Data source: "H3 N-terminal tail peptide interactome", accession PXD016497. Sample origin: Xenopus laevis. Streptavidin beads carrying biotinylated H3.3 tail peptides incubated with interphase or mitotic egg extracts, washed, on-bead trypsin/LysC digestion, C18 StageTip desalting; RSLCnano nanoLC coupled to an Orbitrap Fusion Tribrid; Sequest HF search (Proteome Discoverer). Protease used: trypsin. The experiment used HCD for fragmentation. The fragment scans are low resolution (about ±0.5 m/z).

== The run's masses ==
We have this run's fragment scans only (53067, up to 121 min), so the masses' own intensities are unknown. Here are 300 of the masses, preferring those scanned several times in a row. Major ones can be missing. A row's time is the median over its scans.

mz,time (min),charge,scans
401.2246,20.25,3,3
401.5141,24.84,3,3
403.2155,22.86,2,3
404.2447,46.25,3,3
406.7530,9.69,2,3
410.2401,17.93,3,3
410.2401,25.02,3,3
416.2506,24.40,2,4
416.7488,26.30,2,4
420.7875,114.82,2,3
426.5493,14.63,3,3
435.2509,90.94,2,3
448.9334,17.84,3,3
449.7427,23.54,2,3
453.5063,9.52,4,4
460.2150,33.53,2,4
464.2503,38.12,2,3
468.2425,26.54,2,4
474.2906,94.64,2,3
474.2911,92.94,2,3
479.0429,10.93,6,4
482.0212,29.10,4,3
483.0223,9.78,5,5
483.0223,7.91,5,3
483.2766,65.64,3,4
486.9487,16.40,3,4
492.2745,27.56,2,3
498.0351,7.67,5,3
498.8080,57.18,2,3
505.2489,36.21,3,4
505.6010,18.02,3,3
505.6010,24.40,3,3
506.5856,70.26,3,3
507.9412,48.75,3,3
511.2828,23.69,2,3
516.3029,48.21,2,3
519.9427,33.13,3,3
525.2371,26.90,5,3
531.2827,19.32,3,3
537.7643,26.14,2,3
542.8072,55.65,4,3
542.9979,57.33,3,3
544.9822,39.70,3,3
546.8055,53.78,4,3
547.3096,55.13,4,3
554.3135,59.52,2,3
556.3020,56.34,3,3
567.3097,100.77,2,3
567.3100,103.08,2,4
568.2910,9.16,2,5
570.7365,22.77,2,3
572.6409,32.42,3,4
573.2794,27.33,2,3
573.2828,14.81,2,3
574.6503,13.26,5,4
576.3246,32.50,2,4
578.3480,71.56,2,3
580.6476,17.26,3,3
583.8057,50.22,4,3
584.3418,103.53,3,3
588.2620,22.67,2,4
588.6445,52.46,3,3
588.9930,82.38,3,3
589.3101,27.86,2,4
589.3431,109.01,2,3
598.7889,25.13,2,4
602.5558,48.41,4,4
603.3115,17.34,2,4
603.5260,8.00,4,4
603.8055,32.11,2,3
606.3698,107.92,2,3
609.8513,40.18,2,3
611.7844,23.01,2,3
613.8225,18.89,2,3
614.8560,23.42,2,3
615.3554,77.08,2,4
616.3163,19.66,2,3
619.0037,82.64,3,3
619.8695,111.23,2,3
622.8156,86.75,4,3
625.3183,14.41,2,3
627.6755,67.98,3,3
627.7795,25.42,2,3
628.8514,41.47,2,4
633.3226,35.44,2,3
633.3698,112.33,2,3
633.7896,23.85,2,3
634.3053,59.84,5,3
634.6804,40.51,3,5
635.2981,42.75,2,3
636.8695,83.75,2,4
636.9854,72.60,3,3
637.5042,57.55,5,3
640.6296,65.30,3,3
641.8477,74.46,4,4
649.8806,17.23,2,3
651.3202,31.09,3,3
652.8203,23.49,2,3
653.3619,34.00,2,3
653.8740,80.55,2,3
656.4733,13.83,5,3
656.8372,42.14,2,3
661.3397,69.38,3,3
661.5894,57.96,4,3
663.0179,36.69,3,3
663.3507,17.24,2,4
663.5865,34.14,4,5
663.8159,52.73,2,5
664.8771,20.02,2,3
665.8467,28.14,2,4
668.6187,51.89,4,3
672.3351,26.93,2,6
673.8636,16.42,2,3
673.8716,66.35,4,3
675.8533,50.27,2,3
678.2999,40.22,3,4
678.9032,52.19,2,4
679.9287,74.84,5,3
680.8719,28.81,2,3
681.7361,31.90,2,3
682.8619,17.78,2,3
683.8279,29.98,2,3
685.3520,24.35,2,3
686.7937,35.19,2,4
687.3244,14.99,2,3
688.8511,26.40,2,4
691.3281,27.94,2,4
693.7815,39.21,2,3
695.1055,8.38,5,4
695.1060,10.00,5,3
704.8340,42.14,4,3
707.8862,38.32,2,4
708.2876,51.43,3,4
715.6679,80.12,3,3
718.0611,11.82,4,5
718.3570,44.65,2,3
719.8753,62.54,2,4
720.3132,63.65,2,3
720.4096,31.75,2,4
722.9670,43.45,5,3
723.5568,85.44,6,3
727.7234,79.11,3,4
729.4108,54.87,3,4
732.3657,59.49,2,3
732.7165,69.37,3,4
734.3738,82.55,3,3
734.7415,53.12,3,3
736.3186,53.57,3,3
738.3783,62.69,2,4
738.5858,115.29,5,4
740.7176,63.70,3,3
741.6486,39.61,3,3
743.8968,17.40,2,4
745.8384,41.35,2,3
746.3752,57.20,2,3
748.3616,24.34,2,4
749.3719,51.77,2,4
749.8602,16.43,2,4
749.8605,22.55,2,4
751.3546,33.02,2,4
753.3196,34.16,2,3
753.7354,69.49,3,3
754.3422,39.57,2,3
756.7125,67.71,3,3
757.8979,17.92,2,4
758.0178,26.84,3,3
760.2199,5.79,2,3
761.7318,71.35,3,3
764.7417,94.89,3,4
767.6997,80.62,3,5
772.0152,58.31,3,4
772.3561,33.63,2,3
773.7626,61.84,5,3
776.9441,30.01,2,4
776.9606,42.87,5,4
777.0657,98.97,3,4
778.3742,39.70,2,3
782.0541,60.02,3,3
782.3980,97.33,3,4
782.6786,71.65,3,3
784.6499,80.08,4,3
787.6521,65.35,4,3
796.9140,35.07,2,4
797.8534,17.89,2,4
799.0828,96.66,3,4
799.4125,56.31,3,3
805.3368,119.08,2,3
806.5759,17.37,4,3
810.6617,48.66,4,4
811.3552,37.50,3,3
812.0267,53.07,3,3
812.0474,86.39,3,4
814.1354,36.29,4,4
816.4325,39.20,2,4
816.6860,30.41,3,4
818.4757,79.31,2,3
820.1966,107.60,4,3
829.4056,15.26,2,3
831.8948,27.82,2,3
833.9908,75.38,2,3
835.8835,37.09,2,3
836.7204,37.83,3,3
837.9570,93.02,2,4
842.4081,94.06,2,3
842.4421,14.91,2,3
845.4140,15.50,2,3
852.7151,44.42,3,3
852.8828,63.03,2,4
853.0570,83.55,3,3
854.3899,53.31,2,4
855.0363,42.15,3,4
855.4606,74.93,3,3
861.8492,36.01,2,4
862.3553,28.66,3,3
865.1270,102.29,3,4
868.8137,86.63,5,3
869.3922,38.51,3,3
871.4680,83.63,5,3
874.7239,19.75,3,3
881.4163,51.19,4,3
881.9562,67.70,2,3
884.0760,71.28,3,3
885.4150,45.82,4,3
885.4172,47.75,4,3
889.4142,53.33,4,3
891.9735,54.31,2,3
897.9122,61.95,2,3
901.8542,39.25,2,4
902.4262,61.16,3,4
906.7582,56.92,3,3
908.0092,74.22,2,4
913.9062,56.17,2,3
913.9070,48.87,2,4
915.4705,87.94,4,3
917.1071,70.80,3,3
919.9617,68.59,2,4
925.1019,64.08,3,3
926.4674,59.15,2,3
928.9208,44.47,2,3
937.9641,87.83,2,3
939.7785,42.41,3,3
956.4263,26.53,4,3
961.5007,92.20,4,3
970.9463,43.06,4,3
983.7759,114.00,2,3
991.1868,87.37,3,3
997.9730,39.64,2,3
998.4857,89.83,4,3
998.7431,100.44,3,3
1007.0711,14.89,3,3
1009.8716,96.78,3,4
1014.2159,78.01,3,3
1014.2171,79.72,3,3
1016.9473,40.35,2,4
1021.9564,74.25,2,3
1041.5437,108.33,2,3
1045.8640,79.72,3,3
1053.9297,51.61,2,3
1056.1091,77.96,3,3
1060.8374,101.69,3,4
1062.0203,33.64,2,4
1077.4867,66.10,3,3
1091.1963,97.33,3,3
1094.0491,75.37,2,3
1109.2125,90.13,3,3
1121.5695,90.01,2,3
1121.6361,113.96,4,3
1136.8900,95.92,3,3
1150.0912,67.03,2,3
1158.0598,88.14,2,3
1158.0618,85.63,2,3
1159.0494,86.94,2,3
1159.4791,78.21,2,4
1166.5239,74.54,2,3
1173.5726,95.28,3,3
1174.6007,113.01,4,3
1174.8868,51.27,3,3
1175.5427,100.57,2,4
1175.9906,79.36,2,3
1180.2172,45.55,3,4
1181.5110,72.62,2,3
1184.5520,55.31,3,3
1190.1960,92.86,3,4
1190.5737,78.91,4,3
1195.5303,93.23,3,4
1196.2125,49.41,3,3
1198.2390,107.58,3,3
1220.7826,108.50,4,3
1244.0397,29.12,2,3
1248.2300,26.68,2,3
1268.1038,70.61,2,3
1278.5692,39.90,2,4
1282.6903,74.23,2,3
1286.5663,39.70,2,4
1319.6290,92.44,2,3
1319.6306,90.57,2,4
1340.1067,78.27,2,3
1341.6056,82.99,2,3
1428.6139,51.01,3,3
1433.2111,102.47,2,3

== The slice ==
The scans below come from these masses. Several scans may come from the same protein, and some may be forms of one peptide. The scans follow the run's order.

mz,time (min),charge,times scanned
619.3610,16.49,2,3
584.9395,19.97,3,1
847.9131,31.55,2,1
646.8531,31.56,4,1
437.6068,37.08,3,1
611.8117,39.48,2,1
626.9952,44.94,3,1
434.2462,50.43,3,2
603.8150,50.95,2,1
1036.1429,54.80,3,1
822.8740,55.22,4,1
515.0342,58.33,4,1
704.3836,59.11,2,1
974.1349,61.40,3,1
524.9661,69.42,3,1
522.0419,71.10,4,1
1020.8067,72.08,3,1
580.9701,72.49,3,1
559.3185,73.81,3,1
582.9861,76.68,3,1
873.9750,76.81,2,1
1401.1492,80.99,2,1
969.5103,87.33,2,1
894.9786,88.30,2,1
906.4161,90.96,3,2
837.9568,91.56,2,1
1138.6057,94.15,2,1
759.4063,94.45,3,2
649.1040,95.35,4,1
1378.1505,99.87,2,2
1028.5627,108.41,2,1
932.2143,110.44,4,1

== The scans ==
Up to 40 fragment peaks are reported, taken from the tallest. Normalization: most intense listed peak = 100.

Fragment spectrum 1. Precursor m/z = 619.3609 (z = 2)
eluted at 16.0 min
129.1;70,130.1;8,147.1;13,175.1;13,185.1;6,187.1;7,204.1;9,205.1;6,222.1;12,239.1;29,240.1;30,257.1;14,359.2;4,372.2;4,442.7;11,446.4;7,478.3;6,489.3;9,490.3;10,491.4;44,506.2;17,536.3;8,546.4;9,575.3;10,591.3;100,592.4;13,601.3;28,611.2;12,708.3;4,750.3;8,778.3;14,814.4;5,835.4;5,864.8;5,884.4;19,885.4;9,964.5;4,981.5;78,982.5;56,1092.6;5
Peptide: KQPPVLELEGK
Match probability: 0.99
Protein: Adenylyl cyclase-associated protein 1 (cap1.L, Q6DE60)
Fragment assignments: 981.5 y9, 129.1 y1-H2O, 982.5 y9 M+1, 491.4 y9++, 240.1 b2-NH3, 239.1 b2-H2O, 884.4 y8, 257.1 b2, 147.1 y1, 442.7 y8++, 575.3 y5, 546.4 b10++ or y10-H2O++, 204.1 y2, 885.4 y8 M+1, 187.1 y2-NH3, 446.4 y4, 1092.6 y10-NH3, 964.5 y9-NH3

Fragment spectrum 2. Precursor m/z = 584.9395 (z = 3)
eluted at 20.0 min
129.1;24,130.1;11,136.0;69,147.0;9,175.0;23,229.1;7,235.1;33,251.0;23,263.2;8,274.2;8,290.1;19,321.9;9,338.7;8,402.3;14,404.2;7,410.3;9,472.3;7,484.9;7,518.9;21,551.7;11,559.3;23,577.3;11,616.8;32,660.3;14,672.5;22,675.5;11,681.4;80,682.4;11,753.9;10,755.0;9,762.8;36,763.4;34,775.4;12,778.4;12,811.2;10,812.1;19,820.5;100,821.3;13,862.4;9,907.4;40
Peptide: (+42.01)-ADYEDRVSDEEKVR
Match probability: 0.99
Protein: F-actin-capping protein subunit alpha (capza1.L, A0A1L8HF09)
Fragment assignments: 820.5 y13++, 681.4 y11++, 136.0 Y immonium, 762.8 y12++, 616.8 y10++, 559.3 y9++, 175.0 y1, 672.5 y11-H2O++, 402.3 y3, 660.3 y5, 775.4 y6, 753.9 y12-H2O++, 862.4 y7, 274.2 y2, 229.1 b2, 472.3 y8-H2O++

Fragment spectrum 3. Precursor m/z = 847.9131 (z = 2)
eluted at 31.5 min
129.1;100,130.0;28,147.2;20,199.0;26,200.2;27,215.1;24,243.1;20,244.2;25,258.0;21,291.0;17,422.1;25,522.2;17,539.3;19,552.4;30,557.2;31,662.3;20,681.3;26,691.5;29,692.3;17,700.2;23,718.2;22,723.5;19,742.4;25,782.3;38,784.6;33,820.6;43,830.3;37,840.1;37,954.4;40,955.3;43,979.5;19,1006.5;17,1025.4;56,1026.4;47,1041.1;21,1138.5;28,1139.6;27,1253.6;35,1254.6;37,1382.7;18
Peptide: ELAKDIAGDTSGDFQK
Match probability: 0.99
Protein: Annexin (anxa1.S, Q7SZ11)
Fragment assignments: 129.1 y1-H2O, 1025.4 y10, 954.4 y9, 782.3 y7, 1253.6 y12, 557.2 b5, 691.5 y13++, 1138.5 y11, 681.3 y6, 422.1 y3, 215.1 a2, 147.2 y1, 243.1 b2, 539.3 b5-H2O, 723.5 b7-H2O

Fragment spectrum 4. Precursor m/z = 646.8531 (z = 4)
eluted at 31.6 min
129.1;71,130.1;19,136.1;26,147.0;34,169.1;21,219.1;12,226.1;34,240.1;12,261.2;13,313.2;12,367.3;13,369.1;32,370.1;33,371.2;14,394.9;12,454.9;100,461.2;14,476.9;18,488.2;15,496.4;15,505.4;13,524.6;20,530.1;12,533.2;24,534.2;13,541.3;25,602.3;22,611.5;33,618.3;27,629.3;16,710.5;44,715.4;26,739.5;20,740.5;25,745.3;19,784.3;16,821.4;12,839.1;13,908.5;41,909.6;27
Peptide: SGPKPFTS(+79.97)PKPTNVSAPAAKPVVVK
Match probability: 0.85
Protein: Adenylyl cyclase-associated protein 1 (cap1.L, Q6DE60)
Fragment assignments: 454.9 y9++, 129.1 y1-H2O, 710.5 b13++, 908.5 y9, 147.0 y1, 370.1 b4, 715.4 b7, 541.3 y5, 740.5 y7, 739.5 y15++, 784.3 b8-H3PO4, 461.2 y14+++, 505.4 b10-H3PO4++, 839.1 b16++

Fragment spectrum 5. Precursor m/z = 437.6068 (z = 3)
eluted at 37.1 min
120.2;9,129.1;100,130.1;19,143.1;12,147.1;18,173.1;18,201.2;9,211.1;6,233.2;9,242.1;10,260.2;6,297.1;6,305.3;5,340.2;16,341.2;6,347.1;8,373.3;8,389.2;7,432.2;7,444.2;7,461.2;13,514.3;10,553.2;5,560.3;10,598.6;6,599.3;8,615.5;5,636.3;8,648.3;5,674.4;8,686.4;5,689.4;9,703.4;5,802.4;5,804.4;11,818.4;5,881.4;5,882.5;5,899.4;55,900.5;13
Peptide: LGLKPLEVNTVK
Match probability: 0.99
Protein: MGC53679 protein (sart1.S, Q7ZYC1)
Fragment assignments: 129.1 y1-H2O, 899.4 y8, 147.1 y1, 900.5 y8 M+1, 461.2 y4, 143.1 a2, 560.3 y5, 514.3 y9++, 689.4 y6, 599.3 y11++, 347.1 y3, 444.2 y4-NH3, 881.4 y8-H2O, 802.4 y7

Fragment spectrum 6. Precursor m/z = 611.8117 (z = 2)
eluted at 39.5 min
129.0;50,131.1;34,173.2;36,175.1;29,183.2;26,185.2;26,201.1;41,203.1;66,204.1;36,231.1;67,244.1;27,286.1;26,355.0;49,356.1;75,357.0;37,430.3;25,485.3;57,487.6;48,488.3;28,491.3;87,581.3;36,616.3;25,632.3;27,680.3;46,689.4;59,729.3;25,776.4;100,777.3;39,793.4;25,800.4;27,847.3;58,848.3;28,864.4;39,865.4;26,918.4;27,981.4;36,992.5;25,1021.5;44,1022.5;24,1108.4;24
Peptide: TEQALVMVM(+15.99)GK
Match probability: 0.60
Other candidates: TEQALVM(+15.99)VMGK (0.40)
The fragments leave the site open.
Protein: Profilin (MGC64293, Q7ZY51)
Fragment assignments for the leading candidate: 231.1 b2, 203.1 a2, 129.0 y1-H2O, 680.3 y6, 864.4 y8, 581.3 y5, 865.4 y8 M+1, 793.4 y7, 992.5 y9, 430.3 b4

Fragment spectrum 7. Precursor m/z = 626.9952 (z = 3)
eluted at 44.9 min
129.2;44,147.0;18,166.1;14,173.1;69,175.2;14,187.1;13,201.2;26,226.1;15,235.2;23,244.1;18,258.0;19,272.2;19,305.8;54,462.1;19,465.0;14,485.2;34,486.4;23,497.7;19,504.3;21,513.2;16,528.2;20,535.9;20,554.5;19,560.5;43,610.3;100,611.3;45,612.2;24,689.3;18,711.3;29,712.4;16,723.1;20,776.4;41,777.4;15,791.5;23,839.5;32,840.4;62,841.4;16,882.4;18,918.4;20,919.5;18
Peptide: SLPHDDFIDKTPQLPR
Match probability: 0.99
Protein: MGC131089 protein (myef2.L, Q32NK0)
Fragment assignments: 610.3 y5, 173.1 a2, 840.4 y14++, 305.8 y5++, 611.3 y5 M+1, 560.5 y14+++, 839.5 y7, 711.3 y6, 201.2 b2, 791.5 y13++, 528.2 y13+++, 723.1 y12++, 272.2 y2, 513.2 y4, 712.4 y6 M+1, 175.2 y1

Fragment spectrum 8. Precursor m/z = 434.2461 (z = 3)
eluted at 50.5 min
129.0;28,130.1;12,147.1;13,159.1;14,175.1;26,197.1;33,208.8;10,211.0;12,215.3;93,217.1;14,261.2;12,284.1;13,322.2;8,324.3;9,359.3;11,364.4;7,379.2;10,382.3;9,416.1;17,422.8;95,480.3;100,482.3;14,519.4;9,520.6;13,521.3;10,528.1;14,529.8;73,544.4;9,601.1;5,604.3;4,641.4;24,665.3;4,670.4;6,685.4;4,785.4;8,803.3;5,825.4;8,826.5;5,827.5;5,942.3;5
Peptide: EIVDSVLDRVR
Match probability: 0.99
Protein: a variant or close relative of Tubulin alpha chain (XELAEV_18017872mg, A0A974HTA2)
Fragment assignments: 480.3 y8++, 422.8 y7++, 215.3 a2, 529.8 y9++, 175.1 y1, 641.4 y5-NH3, 379.2 y6++ or b7++, 544.4 b5, 324.3 b3-H2O, 322.2 b6++, 827.5 y7-NH3

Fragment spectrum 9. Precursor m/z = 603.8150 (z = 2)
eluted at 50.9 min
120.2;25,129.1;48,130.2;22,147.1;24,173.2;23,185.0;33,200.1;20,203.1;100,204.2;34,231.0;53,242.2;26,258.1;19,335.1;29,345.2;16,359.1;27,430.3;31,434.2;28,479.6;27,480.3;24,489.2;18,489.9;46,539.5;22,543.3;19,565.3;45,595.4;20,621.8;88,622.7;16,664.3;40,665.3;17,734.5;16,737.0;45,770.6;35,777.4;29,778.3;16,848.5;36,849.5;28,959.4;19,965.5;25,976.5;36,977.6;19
Peptide: TEQALVMVMGK
Match probability: 0.99
Protein: Profilin (MGC64293, Q7ZY51)
Fragment assignments: 203.1 a2, 231.0 b2, 129.1 y1-H2O, 565.3 y5, 664.3 y6, 848.5 y8, 976.5 y9, 430.3 b4, 777.4 y7, 335.1 y3, 434.2 y4, 359.1 b3, 147.1 y1, 959.4 y9-NH3, 543.3 b5, 977.6 y9 M+1, 489.2 y9++, 665.3 y6 M+1, 778.3 y7 M+1

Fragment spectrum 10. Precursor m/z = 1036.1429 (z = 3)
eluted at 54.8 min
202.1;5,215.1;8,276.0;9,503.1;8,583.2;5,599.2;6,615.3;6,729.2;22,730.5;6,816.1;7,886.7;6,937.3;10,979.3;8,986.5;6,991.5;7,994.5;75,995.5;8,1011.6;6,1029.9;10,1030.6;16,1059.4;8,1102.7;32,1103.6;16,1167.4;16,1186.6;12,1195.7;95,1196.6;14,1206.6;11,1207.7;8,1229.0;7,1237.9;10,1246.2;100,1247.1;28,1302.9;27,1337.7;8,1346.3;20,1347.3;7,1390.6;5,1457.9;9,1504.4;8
Peptide: VDNSSLTGESEPQTRSPDFTNDNPLETR
Match probability: 0.90
Protein: a variant or close relative of Sodium/potassium-transporting ATPase subunit alpha-1 (atp1a1, Q92123)
Fragment assignments: 1246.2 y22++, 1195.7 y21++, 994.5 y17++, 1102.7 y19++, 1302.9 y23++, 729.2 y6, 1346.3 y24++, 1167.4 y20++, 1186.6 y21-H2O++, 1206.6 y10, 937.3 y16-NH3++ or y16-H2O++, 1457.9 b27-H2O++ or b27-NH3++, 276.0 y2, 1059.4 y9, 1504.4 y27++, 1207.7 y10 M+1, 503.1 b5, 215.1 b2, 615.3 y5, 599.2 b6-NH3

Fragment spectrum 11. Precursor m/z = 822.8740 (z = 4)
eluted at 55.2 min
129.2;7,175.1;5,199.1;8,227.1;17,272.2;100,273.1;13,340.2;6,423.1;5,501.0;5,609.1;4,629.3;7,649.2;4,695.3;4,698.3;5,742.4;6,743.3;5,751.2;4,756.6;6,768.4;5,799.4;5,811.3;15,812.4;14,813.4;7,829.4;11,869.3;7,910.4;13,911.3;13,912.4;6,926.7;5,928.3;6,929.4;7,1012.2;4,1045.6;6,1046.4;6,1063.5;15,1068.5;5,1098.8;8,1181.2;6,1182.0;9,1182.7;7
Peptide: AYHEQLSVPEITNACFEYSNQM(+15.99)VKCDPR
Match probability: 0.90
Protein: Tubulin alpha chain (XELAEV_18017872mg, A0A974HTA2)
Fragment assignments: 272.2 y2, 811.3 b7-H2O, 910.4 b8-H2O, 829.4 b7, 629.3 b5, 1181.2 y20++, 742.4 b6, 175.1 y1, 1068.5 y18++, 768.4 b14-H2O++

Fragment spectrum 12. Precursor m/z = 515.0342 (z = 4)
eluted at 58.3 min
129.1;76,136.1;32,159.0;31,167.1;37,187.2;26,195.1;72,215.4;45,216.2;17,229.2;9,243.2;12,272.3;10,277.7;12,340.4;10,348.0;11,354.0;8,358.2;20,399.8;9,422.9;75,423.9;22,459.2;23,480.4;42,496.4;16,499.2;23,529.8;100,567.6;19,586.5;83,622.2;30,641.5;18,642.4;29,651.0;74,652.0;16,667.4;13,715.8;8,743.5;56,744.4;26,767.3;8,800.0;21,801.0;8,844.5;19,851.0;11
Compared with scan 8, this peptide measures about 756.39 Da heavier. The peaks in common include that scan's y7++, y8++ and y9++.
Peptide: GHYTIGKEIVDSVLDRVR
Match probability: 0.99
Protein: a variant or close relative of Tubulin alpha chain (XELAEV_18017872mg, A0A974HTA2)
Fragment assignments: 529.8 y9++, 586.5 y10++, 422.9 y7++, 651.0 y11++ or b12++, 195.1 b2, 743.5 y13++, 480.4 y8++, 167.1 a2, 136.1 Y immonium, 459.2 b4, 800.0 y14++, 358.2 b3, 844.5 y7, 567.6 y15+++, 667.4 y17+++, 354.0 y9+++

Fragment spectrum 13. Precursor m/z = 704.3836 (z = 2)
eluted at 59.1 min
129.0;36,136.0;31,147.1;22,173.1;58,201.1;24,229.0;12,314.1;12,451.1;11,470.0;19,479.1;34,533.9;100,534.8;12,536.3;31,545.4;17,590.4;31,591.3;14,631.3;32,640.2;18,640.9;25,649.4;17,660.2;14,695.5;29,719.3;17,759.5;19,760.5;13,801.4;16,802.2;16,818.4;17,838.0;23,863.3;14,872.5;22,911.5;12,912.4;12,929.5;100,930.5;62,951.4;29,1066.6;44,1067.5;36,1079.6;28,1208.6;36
Peptide: (+42.01)-ADIHGLVDRLEK
Match probability: 0.99
Protein: Adenylyl cyclase-associated protein 1 (cap1.L, Q6DE60)
Fragment assignments: 533.9 y9++, 929.5 y8, 930.5 y8 M+1, 1066.6 y9, 1067.5 y9 M+1, 129.0 y1-H2O, 479.1 b4, 631.3 b6-H2O or b11++, 590.4 y10++, 536.3 b5, 695.5 precursor-H2O++, 201.1 a2, 872.5 y7, 147.1 y1, 759.5 y6, 545.4 y4, 649.4 b6, 660.2 y5, 863.3 b8, 229.0 b2, 314.1 a3, 911.5 y8-H2O

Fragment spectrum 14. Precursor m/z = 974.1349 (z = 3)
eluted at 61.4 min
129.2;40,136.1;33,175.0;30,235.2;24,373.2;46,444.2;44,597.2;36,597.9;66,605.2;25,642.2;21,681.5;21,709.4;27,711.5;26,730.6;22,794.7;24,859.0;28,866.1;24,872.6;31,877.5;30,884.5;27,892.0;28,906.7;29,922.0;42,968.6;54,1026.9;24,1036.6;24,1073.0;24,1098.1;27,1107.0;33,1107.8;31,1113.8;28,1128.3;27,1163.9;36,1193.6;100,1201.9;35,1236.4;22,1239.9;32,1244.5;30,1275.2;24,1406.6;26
Peptide: AEGGGSHISYNYLSTSCPGLHTVTDVVR
Match probability: 0.90
Protein: Mannosyl-oligosaccharide glucosidase (mogs.L, B1WBB6)
Fragment assignments: 1193.6 y11, 373.2 y3, 136.1 Y immonium, 1107.0 y20++, 175.0 y1, 709.4 b8 or y19+++, 711.5 b21+++, 1236.4 b12

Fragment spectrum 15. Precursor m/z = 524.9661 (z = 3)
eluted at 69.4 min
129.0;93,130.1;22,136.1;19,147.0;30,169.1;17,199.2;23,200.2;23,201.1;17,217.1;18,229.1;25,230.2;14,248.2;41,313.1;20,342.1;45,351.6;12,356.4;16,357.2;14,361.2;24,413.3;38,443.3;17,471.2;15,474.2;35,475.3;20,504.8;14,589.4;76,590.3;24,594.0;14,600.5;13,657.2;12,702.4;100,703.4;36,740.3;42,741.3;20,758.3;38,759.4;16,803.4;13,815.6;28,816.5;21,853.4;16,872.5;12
Peptide: AKGVDEGTIIDILTK
Match probability: 0.99
Protein: Annexin (anxa1.S, Q7SZ11)
Fragment assignments: 702.4 y6, 129.0 b3++ or y1-H2O, 589.4 y5, 248.2 y2, 758.3 b8, 703.4 y6 M+1, 474.2 y4, 147.0 y1, 815.6 y7, 229.1 a3, 590.3 y5 M+1, 361.2 y3, 200.2 b2, 443.3 a5, 853.4 b9-H2O, 759.4 b8 M+1, 471.2 b5, 657.2 b7

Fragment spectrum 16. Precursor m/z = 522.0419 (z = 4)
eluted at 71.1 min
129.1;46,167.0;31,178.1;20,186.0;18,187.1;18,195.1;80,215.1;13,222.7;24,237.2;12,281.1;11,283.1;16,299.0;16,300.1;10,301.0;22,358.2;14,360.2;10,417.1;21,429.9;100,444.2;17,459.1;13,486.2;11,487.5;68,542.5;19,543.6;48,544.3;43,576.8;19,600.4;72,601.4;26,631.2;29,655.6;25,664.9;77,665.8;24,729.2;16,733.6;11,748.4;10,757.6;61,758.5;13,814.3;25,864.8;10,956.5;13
Peptide: GHYTIGKELIDSVLDRIR
Match probability: 0.99
Protein: a variant or close relative of Tubulin alpha chain (XELAEV_18017872mg, A0A974HTA2)
Fragment assignments: 429.9 y7++, 195.1 b2, 664.9 y11++, 600.4 y10++, 487.5 y8++, 757.6 y13++, 543.6 y9++, 167.0 a2, 631.2 y16+++, 814.3 y14++, 222.7 y3++, 576.8 y15+++, 444.2 y3, 729.2 y12++, 358.2 b3, 956.5 y8-NH3 or b17++, 459.1 b4, 864.8 y15++

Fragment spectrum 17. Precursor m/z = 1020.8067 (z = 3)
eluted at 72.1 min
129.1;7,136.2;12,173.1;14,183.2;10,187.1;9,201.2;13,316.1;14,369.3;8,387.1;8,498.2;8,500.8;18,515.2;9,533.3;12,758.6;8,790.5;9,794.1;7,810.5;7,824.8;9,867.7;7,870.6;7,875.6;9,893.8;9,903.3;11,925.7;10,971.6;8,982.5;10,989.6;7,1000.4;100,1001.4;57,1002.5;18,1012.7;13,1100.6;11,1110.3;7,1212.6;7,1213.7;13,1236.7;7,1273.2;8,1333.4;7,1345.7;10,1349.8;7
Peptide: SIDAEYYGYRDEDDGVLVPLEQEQEK
Match probability: 0.90
Protein: Pre-mRNA-splicing factor ISY1 homolog (isy1.L, Q6GQ78)
Fragment assignments: 1000.4 y8, 1001.4 y8 M+1, 500.8 y8++, 316.1 b3, 173.1 a2, 201.2 b2, 136.2 Y immonium, 533.3 y4, 903.3 y7, 183.2 b2-H2O, 982.5 y8-H2O, 515.2 y4-H2O, 790.5 y6, 875.6 b15++, 387.1 b4, 1273.2 y21++, 369.3 b4-H2O, 498.2 b5-H2O, 1212.6 y10, 129.1 y1-H2O, 1110.3 y19++, 1333.4 b11

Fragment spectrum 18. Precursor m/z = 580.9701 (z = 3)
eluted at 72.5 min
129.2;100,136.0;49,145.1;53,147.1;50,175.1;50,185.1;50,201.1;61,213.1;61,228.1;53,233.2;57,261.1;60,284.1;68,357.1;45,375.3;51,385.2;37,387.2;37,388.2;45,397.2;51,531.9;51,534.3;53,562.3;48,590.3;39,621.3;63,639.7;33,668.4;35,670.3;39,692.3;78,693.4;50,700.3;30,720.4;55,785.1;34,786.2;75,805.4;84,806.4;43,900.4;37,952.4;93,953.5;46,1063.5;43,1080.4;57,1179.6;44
Peptide: ATELFVQFLASHSYK
Match probability: 0.99
Protein: Chromatin accessibility complex protein 1 (chrac1.S, A0A1L8FU25)
Fragment assignments: 952.4 y8, 805.4 y7, 692.3 y6, 284.1 b3-H2O, 621.3 y5, 1080.4 y9, 720.4 y12++, 534.3 y4, 145.1 a2, 397.2 y3, 147.1 y1, 136.0 Y immonium, 562.3 b5, 953.5 y8 M+1, 1179.6 y10, 806.4 y7 M+1, 590.3 y10++, 785.1 y13++

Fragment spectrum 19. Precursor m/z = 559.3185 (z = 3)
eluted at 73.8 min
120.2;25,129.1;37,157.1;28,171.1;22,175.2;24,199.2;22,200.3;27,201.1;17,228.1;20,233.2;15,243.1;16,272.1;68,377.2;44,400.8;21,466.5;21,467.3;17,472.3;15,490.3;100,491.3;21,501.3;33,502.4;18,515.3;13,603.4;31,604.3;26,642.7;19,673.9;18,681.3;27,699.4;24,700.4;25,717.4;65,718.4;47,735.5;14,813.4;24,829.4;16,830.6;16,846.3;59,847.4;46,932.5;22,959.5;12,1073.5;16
Peptide: KGTDVPTFINILTTR
Match probability: 0.99
Protein: Annexin (anxa1.S, Q7SZ11)
Fragment assignments: 490.3 y4, 717.4 y6, 846.3 b8, 377.2 y3, 501.3 b5, 603.4 y5, 157.1 y1-H2O, 681.3 b7-H2O, 700.4 y6-NH3, 175.2 y1, 699.4 b7, 813.4 y7-NH3, 491.3 y4 M+1, 1073.5 b10, 830.6 y7, 829.4 b8-NH3, 472.3 y4-H2O, 959.5 b9

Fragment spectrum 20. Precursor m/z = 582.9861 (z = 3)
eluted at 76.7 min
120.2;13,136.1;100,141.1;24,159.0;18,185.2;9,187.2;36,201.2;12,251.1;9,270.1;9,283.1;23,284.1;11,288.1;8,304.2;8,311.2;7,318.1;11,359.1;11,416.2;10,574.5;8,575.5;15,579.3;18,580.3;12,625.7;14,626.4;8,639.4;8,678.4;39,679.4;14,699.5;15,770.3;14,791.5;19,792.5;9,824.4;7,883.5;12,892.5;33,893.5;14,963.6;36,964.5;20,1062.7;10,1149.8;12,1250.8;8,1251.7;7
Peptide: ADYFTSVATIVYLRK
Match probability: 0.99
Protein: Replication protein A 70 kDa DNA-binding subunit (rpa1, Q01588)
Fragment assignments: 136.1 Y immonium, 678.4 y5, 187.2 b2, 963.6 y8, 892.5 y7, 964.5 y8 M+1, 791.5 y6, 579.3 y4, 159.0 a2, 699.5 y12++, 575.5 y10++, 893.5 y7 M+1, 679.4 y5 M+1, 625.7 y11++, 120.2 F immonium, 1149.8 y10, 1062.7 y9, 416.2 y3, 792.5 y6 M+1, 1250.8 y11, 1251.7 y11 M+1

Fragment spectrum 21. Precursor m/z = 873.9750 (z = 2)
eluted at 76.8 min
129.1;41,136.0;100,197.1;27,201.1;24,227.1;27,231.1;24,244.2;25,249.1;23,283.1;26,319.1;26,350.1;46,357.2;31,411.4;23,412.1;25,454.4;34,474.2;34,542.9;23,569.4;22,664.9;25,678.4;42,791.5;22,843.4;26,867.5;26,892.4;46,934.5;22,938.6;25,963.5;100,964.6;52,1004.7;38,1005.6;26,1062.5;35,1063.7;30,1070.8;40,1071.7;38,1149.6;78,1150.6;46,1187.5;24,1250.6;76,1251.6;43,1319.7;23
The same neutral mass as scan 20, at another charge and at about the same time. The peaks in common include that scan's y5, y6, y7, y8, y9, y10 and y11.
Peptide: ADYFTSVATIVYLRK
Match probability: 0.99
Protein: Replication protein A 70 kDa DNA-binding subunit (rpa1, Q01588)
Fragment assignments: 136.0 Y immonium, 963.5 y8, 1149.6 y10, 1250.6 y11, 964.6 y8 M+1, 350.1 b3, 892.4 y7, 1150.6 y10 M+1, 1251.6 y11 M+1, 678.4 y5, 1062.5 y9, 791.5 y6

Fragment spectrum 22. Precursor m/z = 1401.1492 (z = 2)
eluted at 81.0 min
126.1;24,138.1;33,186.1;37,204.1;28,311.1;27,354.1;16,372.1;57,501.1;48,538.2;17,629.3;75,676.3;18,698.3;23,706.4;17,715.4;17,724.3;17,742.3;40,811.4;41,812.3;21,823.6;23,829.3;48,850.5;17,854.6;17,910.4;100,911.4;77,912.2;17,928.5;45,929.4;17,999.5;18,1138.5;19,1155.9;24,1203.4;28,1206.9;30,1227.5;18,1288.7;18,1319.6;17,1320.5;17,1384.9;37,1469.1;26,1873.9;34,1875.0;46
Relative to scan 11, this peptide measures about 487.18 Da lighter. Shared peaks include scan 11's b5, b6 and b7.
Peptide: AYHEQLSVPEITNACFEYSNQMVK
Match probability: 0.90
Protein: Tubulin alpha chain (XELAEV_18017872mg, A0A974HTA2)
Fragment assignments: 910.4 b8-H2O, 629.3 b5, 372.1 b3, 501.1 b4, 829.3 b7, 1875.0 y16 M+1, 928.5 b8, 811.4 b7-H2O, 742.3 b6, 1873.9 y16, 929.4 b8 M+1, 1319.6 y11, 706.4 y6, 724.3 b6-H2O, 1320.5 y11 M+1, 354.1 b3-H2O

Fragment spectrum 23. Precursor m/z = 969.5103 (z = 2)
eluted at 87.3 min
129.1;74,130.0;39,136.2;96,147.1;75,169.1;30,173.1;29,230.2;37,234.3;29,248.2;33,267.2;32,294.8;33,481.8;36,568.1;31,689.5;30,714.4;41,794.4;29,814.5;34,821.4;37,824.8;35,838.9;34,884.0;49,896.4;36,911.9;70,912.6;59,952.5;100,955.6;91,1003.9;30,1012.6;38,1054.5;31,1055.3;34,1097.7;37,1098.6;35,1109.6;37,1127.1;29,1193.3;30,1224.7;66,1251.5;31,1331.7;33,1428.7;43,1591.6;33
Peptide: DFPVRNLLGPDFGYVTK
Match probability: 0.99
Protein: protein-arginine deiminase (padi2.S, Q7ZWR3)
Fragment assignments: 136.2 Y immonium, 955.6 b8, 147.1 y1, 129.1 y1-H2O, 911.9 y16++, 1224.7 b11, 1428.7 b13, 714.4 y6, 1012.6 b9, 1109.6 b10, 814.5 a7, 838.9 y15++, 248.2 y2

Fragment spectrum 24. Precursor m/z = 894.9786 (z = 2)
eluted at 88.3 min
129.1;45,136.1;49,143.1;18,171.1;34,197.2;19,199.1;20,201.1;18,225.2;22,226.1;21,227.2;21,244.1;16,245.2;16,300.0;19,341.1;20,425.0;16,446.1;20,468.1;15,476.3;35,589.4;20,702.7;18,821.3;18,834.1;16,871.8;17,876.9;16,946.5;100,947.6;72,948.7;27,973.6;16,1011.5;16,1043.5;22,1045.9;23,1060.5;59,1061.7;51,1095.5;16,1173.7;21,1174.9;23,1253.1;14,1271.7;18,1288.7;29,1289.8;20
Peptide: AVNSEDLNPFLISTLR
Match probability: 0.99
Protein: non-specific serine/threonine protein kinase (araf.L, Q6PA51)
Fragment assignments: 946.5 y8, 947.6 y8 M+1, 1060.5 y9, 1061.7 y9 M+1, 476.3 y4, 171.1 b2, 1288.7 y11, 1043.5 y9-NH3, 1173.7 y10, 589.4 y5, 1289.8 y11 M+1, 143.1 a2, 1271.7 y11-NH3

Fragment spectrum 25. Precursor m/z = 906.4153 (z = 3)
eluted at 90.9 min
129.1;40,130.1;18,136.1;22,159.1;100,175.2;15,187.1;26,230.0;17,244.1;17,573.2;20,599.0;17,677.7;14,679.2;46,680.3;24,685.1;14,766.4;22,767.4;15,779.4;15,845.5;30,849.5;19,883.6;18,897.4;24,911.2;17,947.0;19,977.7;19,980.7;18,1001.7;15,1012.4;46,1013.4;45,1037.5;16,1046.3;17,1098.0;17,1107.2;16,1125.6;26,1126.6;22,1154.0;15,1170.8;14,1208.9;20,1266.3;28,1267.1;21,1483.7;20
Peptide: SVDGGDNIMMSKEDLLDMSPMYLR
Match probability: 0.99
Protein: protein-arginine deiminase (padi2.S, Q7ZWR3)
Fragment assignments: 159.1 a2, 1012.4 y8, 679.2 y5, 1266.3 y22++, 187.1 b2, 1125.6 y9, 680.3 y5 M+1, 897.4 y7, 766.4 y6, 136.1 Y immonium, 1126.6 y9 M+1, 1208.9 y21++, 849.5 y14++, 980.7 y16++, 911.2 b17++, 1037.5 y17++, 175.2 y1

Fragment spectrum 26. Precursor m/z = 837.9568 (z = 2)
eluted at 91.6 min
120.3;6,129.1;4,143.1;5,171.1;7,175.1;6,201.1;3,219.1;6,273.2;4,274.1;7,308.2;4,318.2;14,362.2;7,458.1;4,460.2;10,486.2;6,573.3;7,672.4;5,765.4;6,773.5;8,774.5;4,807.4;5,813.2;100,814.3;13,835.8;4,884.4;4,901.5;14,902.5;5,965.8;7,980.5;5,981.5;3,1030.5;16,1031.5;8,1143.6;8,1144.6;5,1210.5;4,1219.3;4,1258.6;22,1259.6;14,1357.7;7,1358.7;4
Peptide: AVFVDLEQTVIGEVR
Match probability: 0.99
Protein: a variant or close relative of Tubulin alpha chain (XELAEV_18017872mg, A0A974HTA2)
Fragment assignments: 1258.6 y11, 1030.5 y9, 901.5 y8, 318.2 b3, 1259.6 y11 M+1, 460.2 y4, 1143.6 y10, 1031.5 y9 M+1, 773.5 y7, 573.3 y5, 171.1 b2, 274.1 y2, 1357.7 y12, 175.1 y1, 1144.6 y10 M+1, 672.4 y6, 143.1 a2, 1358.7 y12 M+1

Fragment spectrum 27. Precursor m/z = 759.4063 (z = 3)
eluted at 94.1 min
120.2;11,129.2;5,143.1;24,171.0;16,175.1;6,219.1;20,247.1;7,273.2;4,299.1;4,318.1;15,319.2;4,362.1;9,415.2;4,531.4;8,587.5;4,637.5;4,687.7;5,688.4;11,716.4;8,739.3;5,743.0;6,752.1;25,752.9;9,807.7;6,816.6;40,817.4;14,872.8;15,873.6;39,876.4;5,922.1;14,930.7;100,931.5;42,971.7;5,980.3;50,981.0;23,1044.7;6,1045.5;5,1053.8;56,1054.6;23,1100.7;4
Peptide: AVFVDLEQTVIGEIRNGPYR
Match probability: 0.99
Protein: Tubulin alpha chain (XELAEV_18017872mg, A0A974HTA2)
Fragment assignments: 930.7 y16++, 1053.8 y18++, 980.3 y17++, 816.6 y14++, 752.1 y13++, 143.1 a2, 171.0 b2, 318.1 b3, 872.8 y15++, 120.2 F immonium, 531.4 y9++, 743.0 y13-H2O++, 175.1 y1, 687.7 y12++, 637.5 y11++

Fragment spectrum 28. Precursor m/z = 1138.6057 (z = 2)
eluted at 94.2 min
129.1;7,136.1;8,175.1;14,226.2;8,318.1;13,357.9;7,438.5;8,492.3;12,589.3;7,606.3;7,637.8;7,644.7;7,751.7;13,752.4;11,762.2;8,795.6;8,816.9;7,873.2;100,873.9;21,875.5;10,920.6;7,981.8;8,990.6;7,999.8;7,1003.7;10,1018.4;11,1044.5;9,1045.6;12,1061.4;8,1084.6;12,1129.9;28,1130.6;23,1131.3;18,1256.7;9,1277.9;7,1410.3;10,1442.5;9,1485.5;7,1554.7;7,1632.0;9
The same neutral mass as scan 27, at another charge and at about the same time. Shared peaks include that scan's b3, y1, y11++, y13++, y14++ and y15++.
Peptide: AVFVDLEQTVIGEIRNGPYR
Match probability: 0.99
Protein: Tubulin alpha chain (XELAEV_18017872mg, A0A974HTA2)
Fragment assignments: 873.2 y15++, 1129.9 precursor-H2O++, 1130.6 precursor-NH3++, 175.1 y1, 751.7 y13++, 318.1 b3, 492.3 y4, 1084.6 b10-H2O, 1003.7 b9, 875.5 y7, 1256.7 y11-NH3, 1044.5 y9-NH3 or y18-H2O++, 1632.0 y14, 136.1 Y immonium, 762.2 y6, 1061.4 y9, 589.3 y5-NH3, 816.9 y14++, 606.3 y5, 637.8 y11++

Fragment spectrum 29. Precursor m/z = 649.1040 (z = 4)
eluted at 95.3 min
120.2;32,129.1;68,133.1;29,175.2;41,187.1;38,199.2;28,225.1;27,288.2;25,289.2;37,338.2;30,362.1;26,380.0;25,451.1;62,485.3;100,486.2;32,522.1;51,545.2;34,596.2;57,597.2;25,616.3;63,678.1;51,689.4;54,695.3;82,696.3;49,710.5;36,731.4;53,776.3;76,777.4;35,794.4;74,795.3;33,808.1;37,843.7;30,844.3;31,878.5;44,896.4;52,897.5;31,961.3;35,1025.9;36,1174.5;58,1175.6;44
Peptide: SHLEEVVLGLLKTPAQFDAQELR
Match probability: 0.99
Protein: Annexin (anxa1.S, Q7SZ11)
Fragment assignments: 695.3 b6, 794.4 b7 or b15++, 616.3 y5, 1174.5 y10, 596.2 b5, 731.4 y6, 696.3 b6 M+1, 1175.6 y10 M+1, 878.5 y7, 175.2 y1, 710.5 b13++, 545.2 y4, 120.2 F immonium, 844.3 y15++, 338.2 b3, 225.1 b2, 597.2 b5 M+1, 288.2 y2

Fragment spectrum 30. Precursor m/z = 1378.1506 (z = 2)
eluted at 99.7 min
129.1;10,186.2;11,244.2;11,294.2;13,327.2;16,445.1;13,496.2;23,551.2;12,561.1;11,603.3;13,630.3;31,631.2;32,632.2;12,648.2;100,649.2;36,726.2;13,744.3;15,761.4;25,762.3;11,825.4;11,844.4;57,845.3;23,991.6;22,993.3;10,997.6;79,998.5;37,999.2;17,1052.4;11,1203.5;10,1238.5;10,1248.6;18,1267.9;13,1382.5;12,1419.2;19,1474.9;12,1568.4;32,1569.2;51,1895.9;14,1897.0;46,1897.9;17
Peptide: SSEMNVLVPTSGGDFNEFPVPEQFK
Match probability: 0.90
Protein: Adenylyl cyclase-associated protein 1 (cap1.L, Q6DE60)
Fragment assignments: 648.2 b6 or y5, 844.4 y7, 631.2 b6-NH3, 630.3 b6-H2O, 761.4 b7, 845.3 y7 M+1, 991.6 y8, 744.3 b7-NH3, 1895.9 y17, 294.2 y2, 632.2 b6-NH3 M+1, 551.2 y4, 762.3 b7 M+1, 129.1 y1-H2O

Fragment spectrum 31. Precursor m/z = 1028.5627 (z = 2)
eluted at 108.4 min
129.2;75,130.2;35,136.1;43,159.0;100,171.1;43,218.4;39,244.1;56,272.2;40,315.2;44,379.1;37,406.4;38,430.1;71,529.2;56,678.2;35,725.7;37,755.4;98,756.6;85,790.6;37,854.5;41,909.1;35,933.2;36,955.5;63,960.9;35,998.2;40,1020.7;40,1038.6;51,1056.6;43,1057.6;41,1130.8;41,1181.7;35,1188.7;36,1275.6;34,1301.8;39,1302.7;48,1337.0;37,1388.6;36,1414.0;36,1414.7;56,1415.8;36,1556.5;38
Peptide: LWGADVINMTTVPEVVLAK
Match probability: 0.99
Protein: S-methyl-5'-thioadenosine phosphorylase (mtap.L, A0A1L8HXY5)
Fragment assignments: 159.0 W immonium, 755.4 y7 or b7, 129.2 y1-H2O, 430.1 y4, 955.5 y9, 529.2 y5, 1414.7 y13, 1056.6 y10, 854.5 y8, 272.2 a2, 1301.8 y12, 1415.8 y13 M+1

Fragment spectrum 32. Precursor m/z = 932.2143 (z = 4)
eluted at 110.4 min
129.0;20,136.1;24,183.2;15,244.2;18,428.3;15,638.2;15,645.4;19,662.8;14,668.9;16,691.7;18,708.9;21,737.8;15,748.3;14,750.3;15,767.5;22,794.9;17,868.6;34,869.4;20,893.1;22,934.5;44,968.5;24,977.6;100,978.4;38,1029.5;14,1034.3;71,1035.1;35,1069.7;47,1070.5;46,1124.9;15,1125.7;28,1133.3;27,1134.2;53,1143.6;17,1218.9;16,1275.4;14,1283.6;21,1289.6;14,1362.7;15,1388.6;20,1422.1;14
Peptide: GMGTVTFEQPIEAVQAISMFNGQFLFDRPMHVK
Match probability: 0.99
Protein: MGC131089 protein (myef2.L, Q32NK0)
Fragment assignments: 977.6 y16++, 1034.3 y17++, 1069.7 y18++ or b20++, 868.6 y14++, 968.5 y16-H2O++ or y25+++, 767.5 y6, 1283.6 y22++ or b24-H2O++, 129.0 y1-H2O, 1388.6 y24++, 645.4 y10++, 1143.6 b11-H2O, 794.9 y13++ or b15++, 1218.9 y21++ or b23++, 737.8 y12++, 750.3 y6-NH3 or y19-H2O+++, 428.3 b5-H2O, 1289.6 y10, 1029.5 y8

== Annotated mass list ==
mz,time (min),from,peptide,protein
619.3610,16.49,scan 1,KQPPVLELEGK,cap1.L
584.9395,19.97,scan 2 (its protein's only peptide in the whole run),(+42.01)-ADYEDRVSDEEKVR,capza1.L (rests on one peptide)
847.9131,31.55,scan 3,ELAKDIAGDTSGDFQK,anxa1.S
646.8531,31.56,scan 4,SGPKPFTS(+79.97)PKPTNVSAPAAKPVVVK,cap1.L
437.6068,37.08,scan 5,LGLKPLEVNTVK,sart1.S
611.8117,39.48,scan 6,TEQALVMVM(+15.99)GK (site uncertain),Profilin (Q7ZY51)
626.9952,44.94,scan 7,SLPHDDFIDKTPQLPR,myef2.L
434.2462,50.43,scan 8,EIVDSVLDRVR,a variant or close relative of Tubulin alpha chain (A0A974HTA2)
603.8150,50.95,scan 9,TEQALVMVMGK,Profilin (Q7ZY51)
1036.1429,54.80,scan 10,VDNSSLTGESEPQTRSPDFTNDNPLETR,a variant or close relative of atp1a1
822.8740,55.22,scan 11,AYHEQLSVPEITNACFEYSNQM(+15.99)VKCDPR,Tubulin alpha chain (A0A974HTA2)
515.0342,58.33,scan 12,GHYTIGKEIVDSVLDRVR,a variant or close relative of Tubulin alpha chain (A0A974HTA2)
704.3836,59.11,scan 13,(+42.01)-ADIHGLVDRLEK,cap1.L
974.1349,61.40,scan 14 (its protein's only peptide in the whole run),AEGGGSHISYNYLSTSCPGLHTVTDVVR,mogs.L (rests on one peptide)
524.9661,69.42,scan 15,AKGVDEGTIIDILTK,anxa1.S
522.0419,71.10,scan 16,GHYTIGKELIDSVLDRIR,a variant or close relative of Tubulin alpha chain (A0A974HTA2)
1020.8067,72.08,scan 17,SIDAEYYGYRDEDDGVLVPLEQEQEK,isy1.L
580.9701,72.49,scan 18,ATELFVQFLASHSYK,chrac1.S
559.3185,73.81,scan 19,KGTDVPTFINILTTR,anxa1.S
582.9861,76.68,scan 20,ADYFTSVATIVYLRK,rpa1
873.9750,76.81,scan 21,ADYFTSVATIVYLRK,rpa1
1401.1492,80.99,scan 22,AYHEQLSVPEITNACFEYSNQMVK,Tubulin alpha chain (A0A974HTA2)
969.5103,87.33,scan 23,DFPVRNLLGPDFGYVTK,padi2.S
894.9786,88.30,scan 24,AVNSEDLNPFLISTLR,araf.L
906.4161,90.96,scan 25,SVDGGDNIMMSKEDLLDMSPMYLR,padi2.S
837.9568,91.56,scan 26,AVFVDLEQTVIGEVR,a variant or close relative of Tubulin alpha chain (A0A974HTA2)
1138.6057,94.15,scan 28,AVFVDLEQTVIGEIRNGPYR,Tubulin alpha chain (A0A974HTA2)
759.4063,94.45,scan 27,AVFVDLEQTVIGEIRNGPYR,Tubulin alpha chain (A0A974HTA2)
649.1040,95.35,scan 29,SHLEEVVLGLLKTPAQFDAQELR,anxa1.S
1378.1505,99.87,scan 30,SSEMNVLVPTSGGDFNEFPVPEQFK,cap1.L
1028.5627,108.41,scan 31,LWGADVINMTTVPEVVLAK,mtap.L
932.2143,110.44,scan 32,GMGTVTFEQPIEAVQAISMFNGQFLFDRPMHVK,myef2.L

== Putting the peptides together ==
- Scans 1, 4, 13 and 30: 4 peptides of Adenylyl cyclase-associated protein 1 (cap1.L, Q6DE60). These scans cover residues 2-13, 293-328 and 435-459 of its 476 residues.
- Scans 3, 15, 19 and 29: 4 peptides of Annexin (anxa1.S, Q7SZ11). These scans cover residues 52-66, 97-119, 158-173 and 209-223 of its 343 residues.
- Scans 7 and 32: 2 peptides of MGC131089 protein (myef2.L, Q32NK0). These scans cover residues 306-338 and 343-358 of its 673 residues.
- Scans 8, 11, 12, 16, 22, 26, 27 and 28: 7 peptides of Tubulin alpha chain (XELAEV_18017872mg, A0A974HTA2) or of its close relatives.
- Scans 23 and 25: 2 peptides of protein-arginine deiminase (padi2.S, Q7ZWR3). These scans cover residues 166-189 and 376-392 of its 660 residues.